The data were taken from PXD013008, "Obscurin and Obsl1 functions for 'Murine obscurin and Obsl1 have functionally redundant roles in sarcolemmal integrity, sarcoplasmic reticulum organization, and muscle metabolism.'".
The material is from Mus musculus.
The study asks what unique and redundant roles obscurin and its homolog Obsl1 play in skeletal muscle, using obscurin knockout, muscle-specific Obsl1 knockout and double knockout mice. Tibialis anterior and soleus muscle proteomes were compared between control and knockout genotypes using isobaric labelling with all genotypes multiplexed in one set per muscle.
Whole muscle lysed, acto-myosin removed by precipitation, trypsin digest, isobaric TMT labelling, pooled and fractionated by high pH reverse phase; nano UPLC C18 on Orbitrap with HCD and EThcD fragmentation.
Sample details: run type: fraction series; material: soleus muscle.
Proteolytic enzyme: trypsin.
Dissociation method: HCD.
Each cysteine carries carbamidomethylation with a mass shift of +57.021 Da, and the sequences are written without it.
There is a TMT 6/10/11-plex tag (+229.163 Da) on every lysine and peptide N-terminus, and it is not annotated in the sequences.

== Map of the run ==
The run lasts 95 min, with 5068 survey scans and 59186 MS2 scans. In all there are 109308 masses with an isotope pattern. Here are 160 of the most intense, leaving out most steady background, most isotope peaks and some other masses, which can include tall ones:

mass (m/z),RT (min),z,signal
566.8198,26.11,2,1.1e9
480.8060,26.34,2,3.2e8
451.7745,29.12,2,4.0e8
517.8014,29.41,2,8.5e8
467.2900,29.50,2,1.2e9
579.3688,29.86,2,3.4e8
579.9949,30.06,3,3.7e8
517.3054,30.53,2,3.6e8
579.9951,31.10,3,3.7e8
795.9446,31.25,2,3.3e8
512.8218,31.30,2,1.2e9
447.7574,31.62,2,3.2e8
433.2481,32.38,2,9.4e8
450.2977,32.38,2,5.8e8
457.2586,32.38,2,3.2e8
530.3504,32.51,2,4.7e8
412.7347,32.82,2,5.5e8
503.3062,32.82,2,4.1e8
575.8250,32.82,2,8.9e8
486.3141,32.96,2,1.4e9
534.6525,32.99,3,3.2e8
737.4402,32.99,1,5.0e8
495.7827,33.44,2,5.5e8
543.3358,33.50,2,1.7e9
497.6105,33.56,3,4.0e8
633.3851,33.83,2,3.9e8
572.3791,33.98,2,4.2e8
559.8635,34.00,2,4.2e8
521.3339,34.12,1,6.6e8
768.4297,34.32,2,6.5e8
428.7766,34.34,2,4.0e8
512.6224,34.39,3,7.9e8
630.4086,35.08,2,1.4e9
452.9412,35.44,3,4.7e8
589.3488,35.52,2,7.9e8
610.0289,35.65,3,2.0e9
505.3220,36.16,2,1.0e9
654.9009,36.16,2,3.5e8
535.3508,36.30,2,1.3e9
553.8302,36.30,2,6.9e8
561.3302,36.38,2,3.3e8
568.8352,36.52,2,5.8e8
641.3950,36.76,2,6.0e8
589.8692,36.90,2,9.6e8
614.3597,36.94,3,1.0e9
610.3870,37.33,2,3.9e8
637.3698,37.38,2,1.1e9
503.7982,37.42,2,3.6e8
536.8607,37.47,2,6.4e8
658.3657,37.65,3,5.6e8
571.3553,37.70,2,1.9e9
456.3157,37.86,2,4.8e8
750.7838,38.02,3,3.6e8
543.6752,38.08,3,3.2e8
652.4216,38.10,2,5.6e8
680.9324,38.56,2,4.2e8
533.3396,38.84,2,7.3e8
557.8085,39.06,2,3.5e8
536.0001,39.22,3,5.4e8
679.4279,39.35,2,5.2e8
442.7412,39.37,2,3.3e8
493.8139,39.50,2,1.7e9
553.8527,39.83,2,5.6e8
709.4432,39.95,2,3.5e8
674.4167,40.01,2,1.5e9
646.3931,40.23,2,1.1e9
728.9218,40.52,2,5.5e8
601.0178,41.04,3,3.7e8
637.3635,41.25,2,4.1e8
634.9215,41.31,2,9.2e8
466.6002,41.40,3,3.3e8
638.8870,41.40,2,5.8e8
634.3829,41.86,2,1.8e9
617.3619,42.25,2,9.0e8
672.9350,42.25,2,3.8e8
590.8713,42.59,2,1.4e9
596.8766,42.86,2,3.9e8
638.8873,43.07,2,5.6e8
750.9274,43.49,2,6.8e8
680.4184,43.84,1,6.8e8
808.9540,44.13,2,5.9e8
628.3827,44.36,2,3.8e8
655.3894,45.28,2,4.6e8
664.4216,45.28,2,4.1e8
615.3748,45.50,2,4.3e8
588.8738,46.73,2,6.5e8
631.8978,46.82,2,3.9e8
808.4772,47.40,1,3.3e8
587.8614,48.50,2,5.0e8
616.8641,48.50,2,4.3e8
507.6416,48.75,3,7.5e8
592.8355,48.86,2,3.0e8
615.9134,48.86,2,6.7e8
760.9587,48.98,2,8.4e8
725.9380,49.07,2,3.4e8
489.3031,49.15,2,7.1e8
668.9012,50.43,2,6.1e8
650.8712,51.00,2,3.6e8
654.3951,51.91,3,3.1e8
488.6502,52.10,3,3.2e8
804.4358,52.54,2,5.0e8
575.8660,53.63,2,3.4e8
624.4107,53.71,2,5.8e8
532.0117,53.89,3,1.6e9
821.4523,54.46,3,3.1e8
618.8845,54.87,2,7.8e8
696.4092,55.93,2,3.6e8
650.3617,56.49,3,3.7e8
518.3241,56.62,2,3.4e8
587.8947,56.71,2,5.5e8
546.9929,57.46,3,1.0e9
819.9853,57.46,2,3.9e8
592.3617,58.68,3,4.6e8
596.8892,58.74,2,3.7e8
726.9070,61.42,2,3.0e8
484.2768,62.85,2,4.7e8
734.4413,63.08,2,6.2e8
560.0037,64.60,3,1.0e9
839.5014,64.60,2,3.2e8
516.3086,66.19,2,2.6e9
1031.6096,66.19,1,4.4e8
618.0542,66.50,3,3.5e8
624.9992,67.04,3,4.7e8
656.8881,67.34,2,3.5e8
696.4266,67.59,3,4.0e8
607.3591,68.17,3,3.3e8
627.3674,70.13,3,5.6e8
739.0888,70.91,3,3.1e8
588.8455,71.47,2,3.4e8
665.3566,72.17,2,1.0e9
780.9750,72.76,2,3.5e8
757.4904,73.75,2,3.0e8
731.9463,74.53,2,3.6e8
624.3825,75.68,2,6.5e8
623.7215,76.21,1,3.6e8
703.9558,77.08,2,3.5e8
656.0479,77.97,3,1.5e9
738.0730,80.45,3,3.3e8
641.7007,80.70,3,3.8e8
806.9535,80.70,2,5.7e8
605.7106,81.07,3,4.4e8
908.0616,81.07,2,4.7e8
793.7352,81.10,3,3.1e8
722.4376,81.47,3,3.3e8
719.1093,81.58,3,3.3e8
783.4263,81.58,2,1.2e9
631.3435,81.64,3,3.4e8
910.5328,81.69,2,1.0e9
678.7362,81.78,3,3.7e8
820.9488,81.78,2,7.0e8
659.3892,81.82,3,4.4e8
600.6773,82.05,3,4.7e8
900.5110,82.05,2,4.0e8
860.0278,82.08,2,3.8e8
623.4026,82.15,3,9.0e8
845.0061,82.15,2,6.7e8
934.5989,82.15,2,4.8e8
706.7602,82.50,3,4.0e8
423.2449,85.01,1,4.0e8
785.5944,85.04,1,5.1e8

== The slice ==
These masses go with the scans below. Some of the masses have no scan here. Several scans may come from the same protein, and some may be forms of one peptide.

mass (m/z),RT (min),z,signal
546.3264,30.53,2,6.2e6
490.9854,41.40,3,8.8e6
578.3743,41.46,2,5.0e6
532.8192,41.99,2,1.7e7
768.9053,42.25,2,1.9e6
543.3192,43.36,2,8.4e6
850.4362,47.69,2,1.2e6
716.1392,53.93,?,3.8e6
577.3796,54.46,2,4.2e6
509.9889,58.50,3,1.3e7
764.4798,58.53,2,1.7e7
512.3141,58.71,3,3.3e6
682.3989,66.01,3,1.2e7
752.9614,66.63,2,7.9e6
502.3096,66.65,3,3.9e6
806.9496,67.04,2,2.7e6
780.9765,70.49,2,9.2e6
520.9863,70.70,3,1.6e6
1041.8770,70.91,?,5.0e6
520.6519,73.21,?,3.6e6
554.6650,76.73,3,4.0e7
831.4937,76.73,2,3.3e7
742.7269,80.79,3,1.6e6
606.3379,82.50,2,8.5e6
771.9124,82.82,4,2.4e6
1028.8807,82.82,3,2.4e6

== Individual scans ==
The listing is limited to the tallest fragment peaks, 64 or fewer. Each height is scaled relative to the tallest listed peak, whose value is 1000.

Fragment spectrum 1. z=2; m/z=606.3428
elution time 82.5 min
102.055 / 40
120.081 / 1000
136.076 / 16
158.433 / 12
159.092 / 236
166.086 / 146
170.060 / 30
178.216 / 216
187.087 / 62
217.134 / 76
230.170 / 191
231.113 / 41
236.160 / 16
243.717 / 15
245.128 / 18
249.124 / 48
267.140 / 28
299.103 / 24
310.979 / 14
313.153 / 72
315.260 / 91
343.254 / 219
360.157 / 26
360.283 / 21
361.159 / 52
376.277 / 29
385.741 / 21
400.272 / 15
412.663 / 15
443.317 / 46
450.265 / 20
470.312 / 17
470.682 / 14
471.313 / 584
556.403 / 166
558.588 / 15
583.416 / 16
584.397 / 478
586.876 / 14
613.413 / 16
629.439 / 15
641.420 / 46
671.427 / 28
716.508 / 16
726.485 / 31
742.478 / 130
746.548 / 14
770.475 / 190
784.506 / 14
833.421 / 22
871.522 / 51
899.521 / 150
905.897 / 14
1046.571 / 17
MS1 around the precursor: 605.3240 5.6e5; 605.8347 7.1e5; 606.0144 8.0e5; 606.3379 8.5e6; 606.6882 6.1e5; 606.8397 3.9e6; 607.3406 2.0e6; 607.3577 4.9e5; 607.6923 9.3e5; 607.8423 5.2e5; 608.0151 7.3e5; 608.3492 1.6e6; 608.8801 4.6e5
Top candidate: IQLWEFF
Certainty: 0.90
Protein: Glycogen debranching enzyme (Agl, F8VPN4)
Matched peaks:
m/z 120.081: imm(F)
m/z 471.313: b2
m/z 584.397: b3
m/z 159.092: imm(W)
m/z 343.254: b1
m/z 230.170: intact tag
m/z 770.475: b4
m/z 556.403: a3
m/z 899.521: b5
m/z 166.086: y1
m/z 742.478: a4
m/z 315.260: a1
m/z 313.153: y2
m/z 871.522: a5
m/z 443.317: a2
m/z 102.055: imm(E)

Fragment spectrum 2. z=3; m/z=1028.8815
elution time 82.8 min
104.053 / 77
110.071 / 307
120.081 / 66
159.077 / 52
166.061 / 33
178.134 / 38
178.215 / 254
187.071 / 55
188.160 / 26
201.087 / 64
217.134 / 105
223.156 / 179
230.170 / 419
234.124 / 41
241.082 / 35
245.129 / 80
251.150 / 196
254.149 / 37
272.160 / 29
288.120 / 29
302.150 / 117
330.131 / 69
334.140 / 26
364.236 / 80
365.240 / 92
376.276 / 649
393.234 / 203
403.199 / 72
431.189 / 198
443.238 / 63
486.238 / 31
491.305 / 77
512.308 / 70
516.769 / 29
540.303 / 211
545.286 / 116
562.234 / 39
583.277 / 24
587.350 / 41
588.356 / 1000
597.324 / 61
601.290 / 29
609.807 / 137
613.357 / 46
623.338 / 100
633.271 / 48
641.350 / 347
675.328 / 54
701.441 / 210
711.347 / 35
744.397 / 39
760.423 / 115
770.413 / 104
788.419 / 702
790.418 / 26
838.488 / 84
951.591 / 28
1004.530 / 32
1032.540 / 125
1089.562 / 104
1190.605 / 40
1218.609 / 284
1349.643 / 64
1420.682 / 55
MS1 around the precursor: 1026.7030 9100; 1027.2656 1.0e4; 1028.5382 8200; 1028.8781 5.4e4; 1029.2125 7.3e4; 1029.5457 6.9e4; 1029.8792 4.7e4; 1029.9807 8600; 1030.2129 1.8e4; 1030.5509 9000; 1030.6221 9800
Top candidate: YFTFPFGEMALSAEEALIHLPDK
Certainty: 0.99
Protein: Glycogen debranching enzyme (Agl, F8VPN4)
Matched peaks:
m/z 588.356: y3
m/z 788.419: b4
m/z 376.276: y1
m/z 230.170: intact tag
m/z 641.350: b3
m/z 110.071: imm(H)
m/z 1218.609: b8
m/z 540.303: b2
m/z 701.441: y4
m/z 393.234: b1
m/z 251.150: internal IH
m/z 223.156: internal IH-CO
m/z 1032.540: b6
m/z 302.150: internal PFG
m/z 760.423: a4
m/z 217.134: internal FP-CO
m/z 770.413: b4-H2O
m/z 1089.562: b7
m/z 623.338: b3-H2O
m/z 365.240: a1
m/z 364.236: internal LIH
m/z 245.129: internal FP
m/z 491.305: y2
m/z 104.053: imm(M)
m/z 403.199: internal MALS
m/z 512.308: a2
m/z 330.131: internal AEE
m/z 120.081: imm(F)
m/z 1349.643: b9
m/z 201.087: internal AE
m/z 1420.682: b10
m/z 187.071: internal GE
m/z 159.077: internal SA
m/z 633.271: internal PFGEMA
m/z 613.357: a3
m/z 1190.605: a8
m/z 562.234: internal PFGEM
m/z 254.149: internal ALS-H2O
m/z 272.160: internal ALS
m/z 288.120: internal SAE
m/z 951.591: y6
m/z 334.140: internal FGE

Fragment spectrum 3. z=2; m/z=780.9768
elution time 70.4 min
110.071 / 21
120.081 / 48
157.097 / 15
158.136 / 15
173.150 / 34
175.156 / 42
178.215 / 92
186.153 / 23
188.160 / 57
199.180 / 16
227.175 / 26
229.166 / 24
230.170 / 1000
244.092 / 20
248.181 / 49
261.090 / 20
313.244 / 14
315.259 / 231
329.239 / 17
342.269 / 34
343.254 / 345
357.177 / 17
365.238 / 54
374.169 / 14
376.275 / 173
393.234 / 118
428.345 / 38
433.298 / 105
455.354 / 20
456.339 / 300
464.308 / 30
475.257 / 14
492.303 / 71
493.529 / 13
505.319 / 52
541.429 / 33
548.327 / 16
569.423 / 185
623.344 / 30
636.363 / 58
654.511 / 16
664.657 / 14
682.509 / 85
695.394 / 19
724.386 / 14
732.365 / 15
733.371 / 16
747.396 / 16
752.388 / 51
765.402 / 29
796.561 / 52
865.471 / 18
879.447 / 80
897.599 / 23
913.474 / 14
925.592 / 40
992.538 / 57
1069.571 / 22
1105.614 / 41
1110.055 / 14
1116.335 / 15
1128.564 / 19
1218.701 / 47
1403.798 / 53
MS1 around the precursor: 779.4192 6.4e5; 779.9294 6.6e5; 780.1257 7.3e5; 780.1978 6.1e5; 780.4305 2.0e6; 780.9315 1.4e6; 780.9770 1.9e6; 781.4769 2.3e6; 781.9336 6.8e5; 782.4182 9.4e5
Top candidate: ILLLNEMEK
Certainty: 0.99
Protein: Glycogen debranching enzyme (Agl, F8VPN4)
Matched peaks:
m/z 230.170: intact tag
m/z 343.254: b1
m/z 456.339: b2
m/z 315.259: a1
m/z 569.423: b3
m/z 376.275: y1
m/z 682.509: b4
m/z 879.447: y5
m/z 636.363: y3
m/z 992.538: y6
m/z 505.319: y2
m/z 1218.701: y8
m/z 1105.614: y7
m/z 925.592: b6
m/z 428.345: a2
m/z 541.429: a3
m/z 765.402: y4
m/z 227.175: internal LL
m/z 897.599: a6
m/z 261.090: internal EM
m/z 244.092: internal NE
m/z 357.177: internal LNE
m/z 654.511: a4
m/z 747.396: y4-H2O
m/z 199.180: internal LL-CO

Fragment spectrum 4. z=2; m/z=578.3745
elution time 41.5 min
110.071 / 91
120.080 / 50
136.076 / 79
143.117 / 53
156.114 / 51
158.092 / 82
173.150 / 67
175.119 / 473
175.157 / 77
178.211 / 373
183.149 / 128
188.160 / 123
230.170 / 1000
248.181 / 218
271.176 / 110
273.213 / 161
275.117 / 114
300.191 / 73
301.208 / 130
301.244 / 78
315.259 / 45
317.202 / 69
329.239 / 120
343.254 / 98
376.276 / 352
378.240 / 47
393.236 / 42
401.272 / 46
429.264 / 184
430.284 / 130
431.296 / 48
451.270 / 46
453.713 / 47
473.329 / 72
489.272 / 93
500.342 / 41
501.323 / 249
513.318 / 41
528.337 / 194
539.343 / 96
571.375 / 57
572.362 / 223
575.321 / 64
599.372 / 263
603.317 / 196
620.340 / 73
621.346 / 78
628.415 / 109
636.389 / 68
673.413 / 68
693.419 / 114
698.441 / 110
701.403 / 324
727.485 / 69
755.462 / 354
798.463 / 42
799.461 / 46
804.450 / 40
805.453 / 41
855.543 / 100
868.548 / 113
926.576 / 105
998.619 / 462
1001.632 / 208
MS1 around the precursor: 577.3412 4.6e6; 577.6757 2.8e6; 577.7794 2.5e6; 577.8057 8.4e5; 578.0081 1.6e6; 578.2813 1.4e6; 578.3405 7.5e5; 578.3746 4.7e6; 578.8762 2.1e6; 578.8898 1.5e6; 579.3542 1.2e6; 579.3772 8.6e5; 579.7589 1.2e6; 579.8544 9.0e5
Top candidate: AQVAVGILR
Certainty: 0.99
Protein: Glycogen debranching enzyme (Agl, F8VPN4)
Matched peaks:
m/z 230.170: intact tag
m/z 175.119: y1
m/z 755.462: b6
m/z 599.372: b4
m/z 528.337: b3
m/z 429.264: b2
m/z 273.213: a1
m/z 301.208: b1
m/z 868.548: b7
m/z 271.176: y2-NH3
m/z 698.441: b5
m/z 628.415: y6
m/z 855.543: y8
m/z 158.092: y1-NH3
m/z 727.485: y7
m/z 571.375: a4
m/z 401.272: a2
m/z 500.342: a3

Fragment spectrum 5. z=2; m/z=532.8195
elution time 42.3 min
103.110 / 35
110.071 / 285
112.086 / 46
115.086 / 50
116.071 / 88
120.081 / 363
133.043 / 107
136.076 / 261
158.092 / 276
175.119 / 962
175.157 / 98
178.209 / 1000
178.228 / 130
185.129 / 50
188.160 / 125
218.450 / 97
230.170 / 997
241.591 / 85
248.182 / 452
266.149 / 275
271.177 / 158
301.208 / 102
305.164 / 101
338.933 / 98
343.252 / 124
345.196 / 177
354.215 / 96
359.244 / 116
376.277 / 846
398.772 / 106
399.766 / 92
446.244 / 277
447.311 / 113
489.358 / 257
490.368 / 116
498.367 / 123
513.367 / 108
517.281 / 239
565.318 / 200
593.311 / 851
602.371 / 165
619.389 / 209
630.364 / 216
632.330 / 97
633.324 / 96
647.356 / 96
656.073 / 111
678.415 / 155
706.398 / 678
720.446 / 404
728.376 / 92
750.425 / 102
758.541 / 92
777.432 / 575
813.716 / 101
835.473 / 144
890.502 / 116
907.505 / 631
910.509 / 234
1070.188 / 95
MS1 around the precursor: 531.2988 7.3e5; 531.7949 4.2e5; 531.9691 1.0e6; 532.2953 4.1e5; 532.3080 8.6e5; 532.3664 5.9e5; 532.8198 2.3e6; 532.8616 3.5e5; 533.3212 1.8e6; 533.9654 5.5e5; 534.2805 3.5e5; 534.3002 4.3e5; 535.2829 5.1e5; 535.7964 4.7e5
Top candidate: DTFIALR
Certainty: 0.99
Protein: Glycogen debranching enzyme (Agl, F8VPN4)
Matched peaks:
m/z 230.170: intact tag
m/z 175.119: y1
m/z 593.311: b3
m/z 706.398: b4
m/z 777.432: b5
m/z 720.446: y6
m/z 120.081: imm(F)
m/z 446.244: b2
m/z 158.092: y1-NH3
m/z 619.389: y5
m/z 565.318: a3
m/z 345.196: b1
m/z 602.371: y5-NH3
m/z 271.177: y2-NH3
m/z 890.502: b6
m/z 359.244: y3
m/z 112.086: imm(R-NH3)

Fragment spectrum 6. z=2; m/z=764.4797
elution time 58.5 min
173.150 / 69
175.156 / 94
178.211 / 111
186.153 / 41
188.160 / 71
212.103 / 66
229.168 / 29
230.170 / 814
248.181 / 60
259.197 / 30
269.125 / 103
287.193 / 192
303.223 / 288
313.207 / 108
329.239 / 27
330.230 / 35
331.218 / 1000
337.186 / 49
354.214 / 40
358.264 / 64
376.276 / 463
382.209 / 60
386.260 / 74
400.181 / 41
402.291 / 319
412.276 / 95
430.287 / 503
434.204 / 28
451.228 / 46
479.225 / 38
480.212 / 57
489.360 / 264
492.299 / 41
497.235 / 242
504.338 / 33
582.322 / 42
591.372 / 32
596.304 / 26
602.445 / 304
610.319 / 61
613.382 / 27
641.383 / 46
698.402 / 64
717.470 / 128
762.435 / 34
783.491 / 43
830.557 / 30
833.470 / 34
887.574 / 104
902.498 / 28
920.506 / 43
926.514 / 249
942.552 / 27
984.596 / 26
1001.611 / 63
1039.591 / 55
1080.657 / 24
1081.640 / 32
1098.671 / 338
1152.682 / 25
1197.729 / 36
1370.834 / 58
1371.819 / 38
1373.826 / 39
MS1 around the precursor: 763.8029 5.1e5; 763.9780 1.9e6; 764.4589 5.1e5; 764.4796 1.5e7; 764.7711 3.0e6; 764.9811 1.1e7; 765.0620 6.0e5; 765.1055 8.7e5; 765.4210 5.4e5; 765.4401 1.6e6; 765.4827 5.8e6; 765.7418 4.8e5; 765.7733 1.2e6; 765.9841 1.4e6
Top candidate: TVPNGLDILK
Certainty: 0.99
Protein: Glycogen debranching enzyme (Agl, F8VPN4)
Matched peaks:
m/z 331.218: b1
m/z 230.170: intact tag
m/z 430.287: b2
m/z 376.276: y1
m/z 1098.671: y8
m/z 402.291: a2
m/z 602.445: y3
m/z 303.223: a1
m/z 489.360: y2
m/z 926.514: b7
m/z 497.235: internal PNGLD
m/z 717.470: y4
m/z 887.574: y6
m/z 269.125: internal PNG
m/z 412.276: b2-H2O
m/z 212.103: internal PN
m/z 698.402: b5
m/z 358.264: y1-H2O
m/z 1001.611: y7
m/z 610.319: internal PNGLDI
m/z 382.209: internal PNGL
m/z 1039.591: b8
m/z 641.383: b4
m/z 400.181: internal NGLD
m/z 1197.729: y9
m/z 1081.640: y8-NH3
m/z 830.557: y5
m/z 613.382: a4
m/z 984.596: y7-NH3
m/z 1152.682: b9
m/z 1080.657: y8-H2O
Further peaks fit a co-eluting peptide: VYVGNASVAQDITQLQK (3+), giving b2 492.299, y2 504.338, b3 591.372, b5 762.435, b6 833.470, b7 920.506

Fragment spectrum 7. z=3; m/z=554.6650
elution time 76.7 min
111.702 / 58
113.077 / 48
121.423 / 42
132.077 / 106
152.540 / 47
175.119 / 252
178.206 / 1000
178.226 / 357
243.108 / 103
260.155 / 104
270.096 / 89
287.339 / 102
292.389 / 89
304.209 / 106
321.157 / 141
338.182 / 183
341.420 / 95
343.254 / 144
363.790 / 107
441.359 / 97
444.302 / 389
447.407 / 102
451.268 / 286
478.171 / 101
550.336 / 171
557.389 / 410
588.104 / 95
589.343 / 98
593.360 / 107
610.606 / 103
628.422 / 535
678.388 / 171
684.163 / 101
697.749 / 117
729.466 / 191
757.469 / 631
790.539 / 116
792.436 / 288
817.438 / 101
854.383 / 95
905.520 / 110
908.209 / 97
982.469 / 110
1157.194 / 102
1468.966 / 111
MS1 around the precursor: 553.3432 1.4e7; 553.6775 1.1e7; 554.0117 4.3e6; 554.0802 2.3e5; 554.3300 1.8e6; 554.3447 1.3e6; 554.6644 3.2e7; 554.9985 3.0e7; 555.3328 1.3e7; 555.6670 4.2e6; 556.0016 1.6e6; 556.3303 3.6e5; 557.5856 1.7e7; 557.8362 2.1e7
Top candidate: LTLAELNQVLYR
Certainty: 0.99
Protein: Glycogen debranching enzyme (Agl, F8VPN4)
Matched peaks:
m/z 757.469: b5
m/z 628.422: b4
m/z 557.389: b3
m/z 444.302: b2
m/z 792.436: y6
m/z 451.268: y3
m/z 175.119: y1
m/z 729.466: a5
m/z 338.182: y2
m/z 550.336: y4
m/z 678.388: y5
m/z 343.254: b1
m/z 321.157: y2-NH3
m/z 905.520: y7
m/z 243.108: internal NQ

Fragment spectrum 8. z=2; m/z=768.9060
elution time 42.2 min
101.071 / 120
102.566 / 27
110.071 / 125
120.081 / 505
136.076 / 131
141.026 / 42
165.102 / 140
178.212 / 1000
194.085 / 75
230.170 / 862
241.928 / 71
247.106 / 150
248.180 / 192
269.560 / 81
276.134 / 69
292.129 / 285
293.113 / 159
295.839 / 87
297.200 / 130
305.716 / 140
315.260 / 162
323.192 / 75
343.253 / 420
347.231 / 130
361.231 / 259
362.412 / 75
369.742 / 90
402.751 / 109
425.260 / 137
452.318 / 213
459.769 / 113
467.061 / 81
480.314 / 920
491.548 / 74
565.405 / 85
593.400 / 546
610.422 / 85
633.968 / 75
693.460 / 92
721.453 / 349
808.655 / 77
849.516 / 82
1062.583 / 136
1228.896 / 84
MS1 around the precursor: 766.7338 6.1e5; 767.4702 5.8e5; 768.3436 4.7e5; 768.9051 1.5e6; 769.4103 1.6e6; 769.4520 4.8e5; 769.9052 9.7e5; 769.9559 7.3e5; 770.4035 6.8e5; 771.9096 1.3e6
Top candidate: LHLQQSGSFQY
Certainty: 0.98
Protein: Glycogen debranching enzyme (Agl, F8VPN4)
Matched peaks:
m/z 480.314: b2
m/z 230.170: intact tag
m/z 593.400: b3
m/z 120.081: imm(F)
m/z 343.253: b1
m/z 721.453: b4
m/z 292.129: y2-H2O
m/z 452.318: a2
m/z 315.260: a1
m/z 293.113: y2-NH3
m/z 425.260: b5++
m/z 1062.583: b8-H2O
m/z 136.076: imm(Y)
m/z 110.071: imm(H)
m/z 101.071: imm(Q)
m/z 459.769: b6-H2O++
m/z 693.460: a4
m/z 565.405: a3
m/z 849.516: b5
m/z 276.134: internal FQ

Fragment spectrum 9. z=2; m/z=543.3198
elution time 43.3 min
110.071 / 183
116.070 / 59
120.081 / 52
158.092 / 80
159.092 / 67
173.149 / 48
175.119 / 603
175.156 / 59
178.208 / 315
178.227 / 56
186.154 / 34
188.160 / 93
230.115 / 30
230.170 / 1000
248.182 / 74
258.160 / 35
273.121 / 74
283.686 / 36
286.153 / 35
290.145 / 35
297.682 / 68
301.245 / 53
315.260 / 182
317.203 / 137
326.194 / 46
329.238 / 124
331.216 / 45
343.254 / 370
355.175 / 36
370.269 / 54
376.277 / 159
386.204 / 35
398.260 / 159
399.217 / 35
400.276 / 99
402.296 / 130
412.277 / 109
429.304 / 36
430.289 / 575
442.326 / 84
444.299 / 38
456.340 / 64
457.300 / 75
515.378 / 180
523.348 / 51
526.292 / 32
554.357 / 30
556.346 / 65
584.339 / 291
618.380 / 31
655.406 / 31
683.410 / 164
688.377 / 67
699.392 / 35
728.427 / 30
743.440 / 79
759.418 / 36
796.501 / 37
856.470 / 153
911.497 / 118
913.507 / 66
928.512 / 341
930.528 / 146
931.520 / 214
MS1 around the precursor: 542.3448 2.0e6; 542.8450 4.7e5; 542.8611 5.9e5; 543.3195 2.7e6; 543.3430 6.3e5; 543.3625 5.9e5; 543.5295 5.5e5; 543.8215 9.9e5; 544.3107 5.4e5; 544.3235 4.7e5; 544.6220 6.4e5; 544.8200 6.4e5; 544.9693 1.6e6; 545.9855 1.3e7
Top candidate: PAWVLDR
Certainty: 0.99
Protein: Glycogen debranching enzyme (Agl, F8VPN4)
Matched peaks:
m/z 230.170: intact tag
m/z 175.119: y1
m/z 584.339: b3
m/z 683.410: b4
m/z 398.260: b2
m/z 158.092: y1-NH3
m/z 273.121: y2-NH3
m/z 159.092: imm(W)
m/z 688.377: y5
m/z 556.346: a3
m/z 370.269: a2
m/z 796.501: b5
m/z 759.418: y6
m/z 386.204: y3-NH3
m/z 290.145: y2

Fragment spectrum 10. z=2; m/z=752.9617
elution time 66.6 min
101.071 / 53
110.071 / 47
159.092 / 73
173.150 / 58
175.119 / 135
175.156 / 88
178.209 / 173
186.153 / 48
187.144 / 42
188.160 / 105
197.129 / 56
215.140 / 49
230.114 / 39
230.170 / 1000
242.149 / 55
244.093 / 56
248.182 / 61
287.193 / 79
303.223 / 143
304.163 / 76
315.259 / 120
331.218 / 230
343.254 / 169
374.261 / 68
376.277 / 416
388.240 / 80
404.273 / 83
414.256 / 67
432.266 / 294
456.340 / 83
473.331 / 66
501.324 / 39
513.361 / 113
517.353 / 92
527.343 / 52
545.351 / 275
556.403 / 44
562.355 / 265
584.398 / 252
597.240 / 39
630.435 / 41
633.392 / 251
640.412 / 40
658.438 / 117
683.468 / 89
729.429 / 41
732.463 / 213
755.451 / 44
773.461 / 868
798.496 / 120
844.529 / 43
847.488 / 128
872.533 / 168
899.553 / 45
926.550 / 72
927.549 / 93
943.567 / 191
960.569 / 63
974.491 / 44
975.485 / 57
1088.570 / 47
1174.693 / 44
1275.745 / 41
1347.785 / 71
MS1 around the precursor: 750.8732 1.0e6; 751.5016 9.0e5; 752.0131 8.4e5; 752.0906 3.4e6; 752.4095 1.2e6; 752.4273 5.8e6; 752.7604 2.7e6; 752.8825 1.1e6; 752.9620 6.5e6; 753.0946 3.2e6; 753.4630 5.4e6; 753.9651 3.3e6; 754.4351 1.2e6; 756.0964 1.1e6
Top candidate: TTLLDVAWK
Certainty: 0.99
Protein: Glycogen debranching enzyme (Agl, F8VPN4)
Matched peaks:
m/z 230.170: intact tag
m/z 773.461: b5
m/z 376.277: y1
m/z 432.266: b2
m/z 545.351: b3
m/z 562.355: y2
m/z 633.392: y3
m/z 331.218: b1
m/z 732.463: y4
m/z 943.567: b7
m/z 872.533: b6
m/z 303.223: a1
m/z 847.488: y5
m/z 658.438: b4
m/z 517.353: a3
m/z 404.273: a2
m/z 159.092: imm(W)
m/z 414.256: b2-H2O
m/z 960.569: y6
m/z 197.129: internal TL-H2O
m/z 527.343: b3-H2O
m/z 215.140: internal TL
m/z 1174.693: y8
m/z 755.451: b5-H2O
m/z 187.144: internal TL-CO
m/z 630.435: a4

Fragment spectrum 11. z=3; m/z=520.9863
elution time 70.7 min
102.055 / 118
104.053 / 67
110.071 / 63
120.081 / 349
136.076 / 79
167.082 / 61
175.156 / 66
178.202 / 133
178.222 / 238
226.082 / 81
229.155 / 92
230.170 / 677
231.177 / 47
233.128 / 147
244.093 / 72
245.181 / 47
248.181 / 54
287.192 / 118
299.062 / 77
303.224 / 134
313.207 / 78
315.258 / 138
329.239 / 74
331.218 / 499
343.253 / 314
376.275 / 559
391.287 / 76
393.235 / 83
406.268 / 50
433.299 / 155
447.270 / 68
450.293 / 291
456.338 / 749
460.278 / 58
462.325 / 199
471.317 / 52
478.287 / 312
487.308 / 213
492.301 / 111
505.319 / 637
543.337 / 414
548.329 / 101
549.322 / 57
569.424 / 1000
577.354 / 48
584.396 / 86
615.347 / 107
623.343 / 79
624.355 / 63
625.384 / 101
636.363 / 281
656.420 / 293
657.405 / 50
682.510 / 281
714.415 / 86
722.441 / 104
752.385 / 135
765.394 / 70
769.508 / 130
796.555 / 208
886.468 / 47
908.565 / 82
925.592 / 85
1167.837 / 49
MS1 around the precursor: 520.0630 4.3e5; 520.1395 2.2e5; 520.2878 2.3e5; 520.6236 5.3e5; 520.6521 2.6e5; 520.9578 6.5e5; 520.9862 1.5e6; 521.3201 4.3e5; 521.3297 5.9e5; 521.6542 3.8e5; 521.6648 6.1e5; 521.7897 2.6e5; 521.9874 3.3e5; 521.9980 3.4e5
The same neutral mass as scan 3, in a different charge state and at about the same time. Shared peaks include that scan's b2, b3, b4, b6, y1, y2, y3 and y4.
Top candidate: ILLLNEMEK
Certainty: 0.99
Protein: Glycogen debranching enzyme (Agl, F8VPN4)
Matched peaks:
m/z 569.424: b3
m/z 456.338: b2
m/z 230.170: intact tag
m/z 505.319: y2
m/z 376.275: y1
m/z 343.253: b1
m/z 636.363: y3
m/z 682.510: b4
m/z 487.308: y2-H2O
m/z 796.555: b5
m/z 315.258: a1
m/z 102.055: imm(E)
m/z 925.592: b6
m/z 908.565: b6-NH3
m/z 226.082: internal NE-H2O
m/z 244.093: internal NE
m/z 765.394: y4
m/z 104.053: imm(M)

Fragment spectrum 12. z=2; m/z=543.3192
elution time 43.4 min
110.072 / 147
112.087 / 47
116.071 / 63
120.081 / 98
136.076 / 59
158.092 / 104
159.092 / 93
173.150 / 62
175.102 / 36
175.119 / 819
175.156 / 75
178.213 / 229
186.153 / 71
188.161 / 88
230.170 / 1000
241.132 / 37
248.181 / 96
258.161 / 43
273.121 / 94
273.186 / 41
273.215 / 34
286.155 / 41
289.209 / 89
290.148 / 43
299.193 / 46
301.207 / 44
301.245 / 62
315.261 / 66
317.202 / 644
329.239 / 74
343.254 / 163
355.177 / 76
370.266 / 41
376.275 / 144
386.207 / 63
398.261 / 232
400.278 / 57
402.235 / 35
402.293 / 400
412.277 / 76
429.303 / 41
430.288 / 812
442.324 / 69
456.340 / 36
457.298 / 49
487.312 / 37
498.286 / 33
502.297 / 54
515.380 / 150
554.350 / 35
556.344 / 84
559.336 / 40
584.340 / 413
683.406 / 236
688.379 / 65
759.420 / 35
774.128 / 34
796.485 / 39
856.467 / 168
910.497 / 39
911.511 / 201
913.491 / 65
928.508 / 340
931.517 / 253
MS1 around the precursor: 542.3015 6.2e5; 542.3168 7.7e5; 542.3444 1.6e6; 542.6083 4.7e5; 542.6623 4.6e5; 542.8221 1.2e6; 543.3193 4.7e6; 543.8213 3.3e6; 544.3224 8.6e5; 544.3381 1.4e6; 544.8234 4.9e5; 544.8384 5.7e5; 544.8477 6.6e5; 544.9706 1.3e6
The same precursor as scan 9 and at about the same time. Shared peaks include that scan's b2, b3, b4, b5, y1, y2, y5 and y6.
Top candidate: PAWVLDR
Certainty: 0.99
Protein: Glycogen debranching enzyme (Agl, F8VPN4)
Matched peaks:
m/z 230.170: intact tag
m/z 175.119: y1
m/z 584.340: b3
m/z 683.406: b4
m/z 398.261: b2
m/z 911.511: b6
m/z 158.092: y1-NH3
m/z 273.121: y2-NH3
m/z 159.092: imm(W)
m/z 556.344: a3
m/z 688.379: y5
m/z 386.207: y3-NH3
m/z 502.297: y4
m/z 112.087: imm(R-NH3)
m/z 290.148: y2
m/z 370.266: a2
m/z 796.485: b5
m/z 759.420: y6

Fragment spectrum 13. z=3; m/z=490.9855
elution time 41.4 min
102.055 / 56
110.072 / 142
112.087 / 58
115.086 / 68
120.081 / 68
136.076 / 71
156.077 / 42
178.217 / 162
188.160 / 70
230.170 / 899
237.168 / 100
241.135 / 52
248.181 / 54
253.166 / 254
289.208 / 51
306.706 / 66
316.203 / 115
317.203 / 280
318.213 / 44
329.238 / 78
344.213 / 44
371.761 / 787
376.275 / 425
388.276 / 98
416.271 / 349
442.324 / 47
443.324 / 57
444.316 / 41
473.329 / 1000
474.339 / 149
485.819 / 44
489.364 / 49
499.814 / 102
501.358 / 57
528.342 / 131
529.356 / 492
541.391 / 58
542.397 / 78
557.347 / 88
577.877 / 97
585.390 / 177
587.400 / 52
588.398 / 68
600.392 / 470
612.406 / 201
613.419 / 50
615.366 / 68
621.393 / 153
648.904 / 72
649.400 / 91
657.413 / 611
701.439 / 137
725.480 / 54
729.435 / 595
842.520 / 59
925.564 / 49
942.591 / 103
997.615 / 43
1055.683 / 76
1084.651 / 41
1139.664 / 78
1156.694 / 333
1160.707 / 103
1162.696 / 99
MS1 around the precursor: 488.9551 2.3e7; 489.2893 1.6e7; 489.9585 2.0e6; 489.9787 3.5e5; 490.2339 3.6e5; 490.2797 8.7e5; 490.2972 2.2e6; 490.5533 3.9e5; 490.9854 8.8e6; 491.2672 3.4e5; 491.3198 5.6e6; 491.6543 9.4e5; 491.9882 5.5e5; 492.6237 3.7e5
Top candidate: SVLAEIRPK
Certainty: 0.99
Protein: Glycogen debranching enzyme (Agl, F8VPN4)
Matched peaks:
m/z 473.329: y2
m/z 230.170: intact tag
m/z 371.761: y4++
m/z 729.435: b5
m/z 529.356: b3
m/z 600.392: b4
m/z 376.275: y1
m/z 416.271: b2
m/z 317.203: b1
m/z 612.406: y3-NH3
m/z 701.439: a5
m/z 528.342: y7++
m/z 942.591: y6
m/z 499.814: b7++
m/z 237.168: y2++
m/z 388.276: a2
m/z 577.877: y8++
m/z 1055.683: y7
m/z 306.706: y3-NH3++
m/z 842.520: b6
m/z 112.087: imm(R-NH3)
m/z 501.358: a3
m/z 102.055: imm(E)
m/z 289.208: a1
m/z 925.564: y6-NH3

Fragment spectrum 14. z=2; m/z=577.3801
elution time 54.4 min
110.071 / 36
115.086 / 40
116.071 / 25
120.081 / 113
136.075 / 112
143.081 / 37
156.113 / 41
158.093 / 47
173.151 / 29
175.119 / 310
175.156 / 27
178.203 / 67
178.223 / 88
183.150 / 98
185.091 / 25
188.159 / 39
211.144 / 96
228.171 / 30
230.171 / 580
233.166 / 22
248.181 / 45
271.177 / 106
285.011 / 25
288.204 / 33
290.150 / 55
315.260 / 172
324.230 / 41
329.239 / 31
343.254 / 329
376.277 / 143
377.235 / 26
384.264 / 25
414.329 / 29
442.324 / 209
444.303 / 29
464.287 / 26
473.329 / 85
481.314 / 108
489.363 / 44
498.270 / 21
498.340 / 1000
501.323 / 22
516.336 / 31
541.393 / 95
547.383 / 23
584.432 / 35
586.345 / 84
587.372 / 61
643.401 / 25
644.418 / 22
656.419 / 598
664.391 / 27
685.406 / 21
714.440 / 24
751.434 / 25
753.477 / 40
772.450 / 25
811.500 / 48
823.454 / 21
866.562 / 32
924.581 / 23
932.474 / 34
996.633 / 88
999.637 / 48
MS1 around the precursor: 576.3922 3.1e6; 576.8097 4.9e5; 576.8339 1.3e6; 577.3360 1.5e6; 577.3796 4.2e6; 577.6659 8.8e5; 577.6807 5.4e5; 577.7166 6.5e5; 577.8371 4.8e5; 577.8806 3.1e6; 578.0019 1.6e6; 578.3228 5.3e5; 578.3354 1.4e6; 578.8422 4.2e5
Top candidate: IVVDPILR
Certainty: 0.99
Protein: Glycogen debranching enzyme (Agl, F8VPN4)
Matched peaks:
m/z 498.340: y4
m/z 656.419: b4
m/z 230.171: intact tag
m/z 343.254: b1
m/z 175.119: y1
m/z 442.324: b2
m/z 315.260: a1
m/z 481.314: y4-NH3
m/z 271.177: y2-NH3
m/z 183.150: internal PI-CO
m/z 211.144: internal PI
m/z 541.393: b3
m/z 811.500: y7
m/z 158.093: y1-NH3
m/z 324.230: internal PIL
m/z 753.477: b5
m/z 288.204: y2
m/z 866.562: b6
m/z 414.329: a2
m/z 384.264: y3-NH3

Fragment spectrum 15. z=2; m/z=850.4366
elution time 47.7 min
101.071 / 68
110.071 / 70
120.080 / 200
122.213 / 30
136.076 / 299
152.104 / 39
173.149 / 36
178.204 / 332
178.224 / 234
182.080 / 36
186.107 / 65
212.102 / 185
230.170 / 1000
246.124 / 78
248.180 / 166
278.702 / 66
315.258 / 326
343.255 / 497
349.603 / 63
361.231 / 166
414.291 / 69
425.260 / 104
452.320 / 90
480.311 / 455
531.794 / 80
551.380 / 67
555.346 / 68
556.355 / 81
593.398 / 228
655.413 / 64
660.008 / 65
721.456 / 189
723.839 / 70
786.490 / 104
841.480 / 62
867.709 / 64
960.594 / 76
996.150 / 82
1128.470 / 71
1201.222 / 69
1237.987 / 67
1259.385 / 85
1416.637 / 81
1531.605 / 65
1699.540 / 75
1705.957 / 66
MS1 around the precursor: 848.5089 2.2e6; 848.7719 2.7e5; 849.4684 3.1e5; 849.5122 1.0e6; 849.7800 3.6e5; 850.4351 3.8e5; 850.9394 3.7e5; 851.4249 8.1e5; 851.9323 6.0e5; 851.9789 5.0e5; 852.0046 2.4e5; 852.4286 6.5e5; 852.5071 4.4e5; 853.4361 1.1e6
Against scan 8, this peptide measures about 163.06 Da heavier. Shared peaks include scan 8's b1, b2, b3 and b4.
Top candidate: LHLQQSGSFQYY
Certainty: 0.70
Not ruled out: another sequence or form [0.30]
Protein: Glycogen debranching enzyme (Agl, F8VPN4), if the peptide is right
Matched peaks:
m/z 230.170: intact tag
m/z 343.255: b1
m/z 480.311: b2
m/z 315.258: a1
m/z 136.076: imm(Y)
m/z 593.398: b3
m/z 120.080: imm(F)
m/z 721.456: b4
m/z 452.320: a2
m/z 531.794: b8-H2O++
m/z 110.071: imm(H)
m/z 101.071: imm(Q)
m/z 182.080: y1

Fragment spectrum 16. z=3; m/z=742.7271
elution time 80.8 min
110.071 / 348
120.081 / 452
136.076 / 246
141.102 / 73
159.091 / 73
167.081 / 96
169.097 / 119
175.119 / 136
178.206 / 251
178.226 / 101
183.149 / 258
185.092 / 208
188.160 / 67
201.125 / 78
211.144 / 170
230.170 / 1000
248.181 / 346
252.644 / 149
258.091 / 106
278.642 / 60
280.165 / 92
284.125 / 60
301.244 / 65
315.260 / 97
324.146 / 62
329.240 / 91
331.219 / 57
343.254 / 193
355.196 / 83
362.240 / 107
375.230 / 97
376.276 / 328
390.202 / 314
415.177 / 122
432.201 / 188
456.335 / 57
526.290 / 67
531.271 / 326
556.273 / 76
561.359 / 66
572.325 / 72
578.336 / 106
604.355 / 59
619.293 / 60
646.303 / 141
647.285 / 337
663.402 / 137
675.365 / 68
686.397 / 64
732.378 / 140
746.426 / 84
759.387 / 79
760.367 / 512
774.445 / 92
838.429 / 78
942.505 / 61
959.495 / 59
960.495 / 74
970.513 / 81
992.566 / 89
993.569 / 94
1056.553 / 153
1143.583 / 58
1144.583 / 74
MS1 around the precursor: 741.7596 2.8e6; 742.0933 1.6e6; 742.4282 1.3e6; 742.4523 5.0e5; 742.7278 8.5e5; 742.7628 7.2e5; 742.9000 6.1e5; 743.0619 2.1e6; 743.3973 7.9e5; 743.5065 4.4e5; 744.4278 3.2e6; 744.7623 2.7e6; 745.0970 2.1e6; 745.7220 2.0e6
Top candidate: CPCLPLLSPSLLDVPCR
Certainty: 0.99
Protein: Glycogen debranching enzyme (Agl, F8VPN4)
Matched peaks:
m/z 230.170: intact tag
m/z 760.367: b4
m/z 647.285: b3
m/z 531.271: y4
m/z 390.202: b1
m/z 432.201: y3
m/z 1056.553: y9
m/z 646.303: y5
m/z 732.378: a4
m/z 175.119: y1
m/z 415.177: y3-NH3
m/z 970.513: b6
m/z 759.387: y6
m/z 1144.583: y10 13C
m/z 526.290: internal PSLLD
m/z 942.505: a6
m/z 619.293: a3
m/z 959.495: y8
m/z 1143.583: y10

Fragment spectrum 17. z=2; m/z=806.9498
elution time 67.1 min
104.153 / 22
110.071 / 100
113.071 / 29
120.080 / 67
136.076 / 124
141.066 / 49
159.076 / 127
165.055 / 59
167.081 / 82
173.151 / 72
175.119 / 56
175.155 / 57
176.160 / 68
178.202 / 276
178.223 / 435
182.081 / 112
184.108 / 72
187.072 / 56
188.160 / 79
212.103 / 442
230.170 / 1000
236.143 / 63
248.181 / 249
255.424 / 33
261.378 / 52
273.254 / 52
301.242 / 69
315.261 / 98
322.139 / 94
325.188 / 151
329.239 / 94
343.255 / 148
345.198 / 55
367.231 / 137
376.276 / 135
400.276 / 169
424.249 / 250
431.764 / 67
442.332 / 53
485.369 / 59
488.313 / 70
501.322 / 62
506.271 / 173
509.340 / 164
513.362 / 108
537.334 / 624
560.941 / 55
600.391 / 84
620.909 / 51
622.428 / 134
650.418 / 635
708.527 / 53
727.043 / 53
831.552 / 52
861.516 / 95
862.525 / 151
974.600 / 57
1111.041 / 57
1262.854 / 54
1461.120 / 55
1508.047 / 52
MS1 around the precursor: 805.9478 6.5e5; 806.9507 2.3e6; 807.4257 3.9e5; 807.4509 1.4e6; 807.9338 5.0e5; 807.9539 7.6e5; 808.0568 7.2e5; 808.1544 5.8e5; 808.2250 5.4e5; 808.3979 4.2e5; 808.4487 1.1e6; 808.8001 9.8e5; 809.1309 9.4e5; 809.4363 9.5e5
Top candidate: HGLIPNLLGEGTY
Certainty: 0.99
Protein: Glycogen debranching enzyme (Agl, F8VPN4)
Matched peaks:
m/z 230.170: intact tag
m/z 650.418: b4
m/z 537.334: b3
m/z 424.249: b2
m/z 509.340: a3
m/z 325.188: internal IPN
m/z 367.231: b1
m/z 136.076: imm(Y)
m/z 182.081: y1
m/z 110.071: imm(H)
m/z 861.516: b6
m/z 322.139: y3-H2O
m/z 974.600: b7

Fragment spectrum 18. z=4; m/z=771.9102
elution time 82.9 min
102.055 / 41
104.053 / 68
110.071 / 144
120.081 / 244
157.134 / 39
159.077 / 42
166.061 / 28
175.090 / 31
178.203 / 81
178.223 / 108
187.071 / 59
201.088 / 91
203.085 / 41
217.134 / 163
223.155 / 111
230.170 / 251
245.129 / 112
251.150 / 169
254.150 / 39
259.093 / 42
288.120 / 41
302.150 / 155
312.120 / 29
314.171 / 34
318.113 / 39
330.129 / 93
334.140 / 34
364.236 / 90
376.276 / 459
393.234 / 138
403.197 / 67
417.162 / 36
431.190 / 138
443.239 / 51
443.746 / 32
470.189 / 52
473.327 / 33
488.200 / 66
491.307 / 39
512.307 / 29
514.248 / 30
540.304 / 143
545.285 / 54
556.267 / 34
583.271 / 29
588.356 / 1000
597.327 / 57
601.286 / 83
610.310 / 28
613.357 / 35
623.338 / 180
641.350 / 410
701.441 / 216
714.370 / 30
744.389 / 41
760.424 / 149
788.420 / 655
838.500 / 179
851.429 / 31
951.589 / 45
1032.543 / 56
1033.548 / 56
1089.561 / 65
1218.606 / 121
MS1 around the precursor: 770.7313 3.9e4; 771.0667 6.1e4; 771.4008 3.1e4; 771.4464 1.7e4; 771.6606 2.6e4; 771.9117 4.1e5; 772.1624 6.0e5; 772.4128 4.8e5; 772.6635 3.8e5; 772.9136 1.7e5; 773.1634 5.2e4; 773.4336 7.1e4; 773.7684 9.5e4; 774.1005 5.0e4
Same neutral mass as scan 2, in a different charge state and at about the same time. Recurring here: scan 2's b6, b7, b8, y1, y2, y3, y4 and y6.
Top candidate: YFTFPFGEMALSAEEALIHLPDK
Certainty: 0.99
Protein: Glycogen debranching enzyme (Agl, F8VPN4)
Matched peaks:
m/z 588.356: y3
m/z 788.420: b4
m/z 376.276: y1
m/z 641.350: b3
m/z 230.170: intact tag
m/z 120.081: imm(F)
m/z 701.441: y4
m/z 623.338: b3-H2O
m/z 838.500: y5
m/z 251.150: internal IH
m/z 217.134: internal FP-CO
m/z 302.150: internal PFG
m/z 760.424: a4
m/z 110.071: imm(H)
m/z 540.304: b2
m/z 393.234: b1
m/z 431.190: internal PFGE
m/z 1218.606: b8
m/z 245.129: internal FP
m/z 223.155: internal IH-CO
m/z 330.129: internal AEE
m/z 201.088: internal AE
m/z 364.236: internal LIH
m/z 104.053: imm(M)
m/z 1089.561: b7
m/z 187.071: internal GE
m/z 1033.548: b6 13C
m/z 1032.543: b6
m/z 951.589: y6
m/z 159.077: internal SA
m/z 259.093: internal EE
m/z 102.055: imm(E)
m/z 203.085: internal MA
m/z 288.120: internal SAE
m/z 491.307: y2
m/z 318.113: internal GEM
m/z 417.162: internal SAEE
m/z 613.357: a3
m/z 314.171: internal EAL
m/z 334.140: internal FGE
m/z 175.090: internal MA-CO
m/z 312.120: internal AEE-H2O
m/z 512.307: a2

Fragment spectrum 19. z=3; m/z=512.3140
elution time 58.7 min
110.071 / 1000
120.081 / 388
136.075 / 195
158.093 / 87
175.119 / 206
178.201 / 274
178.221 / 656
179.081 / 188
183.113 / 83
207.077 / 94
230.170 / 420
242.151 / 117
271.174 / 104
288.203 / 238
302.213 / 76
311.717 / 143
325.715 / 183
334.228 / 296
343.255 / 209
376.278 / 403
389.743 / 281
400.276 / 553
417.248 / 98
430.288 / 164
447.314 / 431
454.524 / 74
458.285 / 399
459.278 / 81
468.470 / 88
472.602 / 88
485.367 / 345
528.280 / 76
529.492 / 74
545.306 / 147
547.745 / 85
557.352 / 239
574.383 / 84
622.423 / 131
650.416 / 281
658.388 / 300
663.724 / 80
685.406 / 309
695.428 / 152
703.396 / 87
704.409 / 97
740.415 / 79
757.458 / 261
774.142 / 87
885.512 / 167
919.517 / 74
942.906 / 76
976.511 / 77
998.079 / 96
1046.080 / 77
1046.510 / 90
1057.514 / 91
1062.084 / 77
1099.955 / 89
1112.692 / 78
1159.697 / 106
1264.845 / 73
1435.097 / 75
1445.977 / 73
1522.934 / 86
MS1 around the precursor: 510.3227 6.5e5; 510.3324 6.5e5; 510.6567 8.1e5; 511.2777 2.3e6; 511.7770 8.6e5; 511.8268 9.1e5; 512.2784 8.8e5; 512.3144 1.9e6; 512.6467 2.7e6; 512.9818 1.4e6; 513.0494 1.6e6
Top candidate: LGLHQVLQELR
Certainty: 0.99
Protein: Protein diaphanous homolog 1 (Diaph1, O08808)
Matched peaks:
m/z 110.071: imm(H)
m/z 400.276: b2
m/z 230.170: intact tag
m/z 485.367: a3
m/z 658.388: y5
m/z 650.416: b4
m/z 389.743: b5++
m/z 757.458: y6
m/z 288.203: y2
m/z 343.255: b1
m/z 175.119: y1
m/z 325.715: b4++
m/z 885.512: y7
m/z 545.306: y4
m/z 622.423: a4
m/z 271.174: y2-NH3
m/z 417.248: y3
m/z 158.093: y1-NH3
m/z 528.280: y4-NH3

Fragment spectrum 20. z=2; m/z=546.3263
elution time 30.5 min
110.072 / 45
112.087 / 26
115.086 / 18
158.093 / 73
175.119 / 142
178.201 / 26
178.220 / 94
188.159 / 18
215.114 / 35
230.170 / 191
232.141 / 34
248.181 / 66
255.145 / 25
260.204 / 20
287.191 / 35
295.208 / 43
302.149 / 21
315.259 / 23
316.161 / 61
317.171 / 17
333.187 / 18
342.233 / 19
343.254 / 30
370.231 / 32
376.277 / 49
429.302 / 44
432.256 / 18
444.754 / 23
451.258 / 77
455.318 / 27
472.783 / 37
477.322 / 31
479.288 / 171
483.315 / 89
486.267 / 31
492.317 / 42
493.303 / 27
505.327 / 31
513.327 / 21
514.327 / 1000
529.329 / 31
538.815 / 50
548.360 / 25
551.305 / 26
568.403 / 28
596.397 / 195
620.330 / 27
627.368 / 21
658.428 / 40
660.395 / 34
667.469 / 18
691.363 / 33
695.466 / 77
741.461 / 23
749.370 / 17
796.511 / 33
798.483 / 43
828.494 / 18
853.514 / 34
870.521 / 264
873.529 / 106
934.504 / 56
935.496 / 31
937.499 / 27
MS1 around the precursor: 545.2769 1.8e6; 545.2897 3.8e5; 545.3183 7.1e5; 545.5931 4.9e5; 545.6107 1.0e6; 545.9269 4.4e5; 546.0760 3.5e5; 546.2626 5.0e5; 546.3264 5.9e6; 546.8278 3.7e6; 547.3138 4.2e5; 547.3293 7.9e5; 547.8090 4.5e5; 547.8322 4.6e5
Top candidate: GM[Oxidation]LLVTGR
Certainty: 0.90
Protein: Glycogen debranching enzyme (Agl, F8VPN4)
Matched peaks:
m/z 514.327: precursor-CH4SO++
m/z 596.397: b4-CH4SO
m/z 230.170: intact tag
m/z 175.119: y1
m/z 483.315: b3-CH4SO
m/z 695.466: b5-CH4SO
m/z 158.093: y1-NH3
m/z 316.161: y3-NH3
m/z 658.428: y6
m/z 215.114: y2-NH3
m/z 287.191: b1
m/z 660.395: b4
m/z 232.141: y2
m/z 796.511: b6-CH4SO
m/z 370.231: b2-CH4SO
m/z 112.087: imm(R-NH3)
m/z 741.461: b5-H2O
m/z 333.187: y3
m/z 432.256: y4

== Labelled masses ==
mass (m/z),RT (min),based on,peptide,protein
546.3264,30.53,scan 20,GM[Oxidation]LLVTGR,Agl
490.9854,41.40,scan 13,SVLAEIRPK,Agl
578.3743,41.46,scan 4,AQVAVGILR,Agl
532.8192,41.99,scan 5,DTFIALR,Agl
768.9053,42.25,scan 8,LHLQQSGSFQY,Agl
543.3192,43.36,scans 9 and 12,PAWVLDR,Agl
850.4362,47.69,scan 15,LHLQQSGSFQYY (uncertain),"Agl, if the peptide is right"
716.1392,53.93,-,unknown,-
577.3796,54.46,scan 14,IVVDPILR,Agl
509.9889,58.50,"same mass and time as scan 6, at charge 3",TVPNGLDILK,Agl
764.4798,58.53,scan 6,TVPNGLDILK,Agl
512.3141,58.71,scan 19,LGLHQVLQELR,Diaph1
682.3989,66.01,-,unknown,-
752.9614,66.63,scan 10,TTLLDVAWK,Agl
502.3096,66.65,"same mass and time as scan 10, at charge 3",TTLLDVAWK,Agl
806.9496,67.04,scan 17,HGLIPNLLGEGTY,Agl
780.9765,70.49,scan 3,ILLLNEMEK,Agl
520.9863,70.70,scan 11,ILLLNEMEK,Agl
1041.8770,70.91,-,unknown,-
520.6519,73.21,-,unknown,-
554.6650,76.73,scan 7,LTLAELNQVLYR,Agl
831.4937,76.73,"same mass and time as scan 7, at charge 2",LTLAELNQVLYR,Agl
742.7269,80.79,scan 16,CPCLPLLSPSLLDVPCR,Agl
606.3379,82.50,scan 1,IQLWEFF,Agl
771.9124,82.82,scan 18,YFTFPFGEMALSAEEALIHLPDK,Agl
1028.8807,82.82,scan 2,YFTFPFGEMALSAEEALIHLPDK,Agl

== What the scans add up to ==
- Scans 1, 2, 3, 4, 5, 6, 7, 8, 9, 10, 11, 12, 13, 14, 16, 17, 18 and 20: 15 peptides of Glycogen debranching enzyme (Agl, F8VPN4). These scans cover residues 9-17, 83-93, 107-114, 246-252, 296-302, 429-451, 856-864, 899-910, 941-949, 1016-1024, 1053-1069, 1102-1116, 1133-1145 and 1167-1176 of its 1532 residues. Scan 15 may belong here too.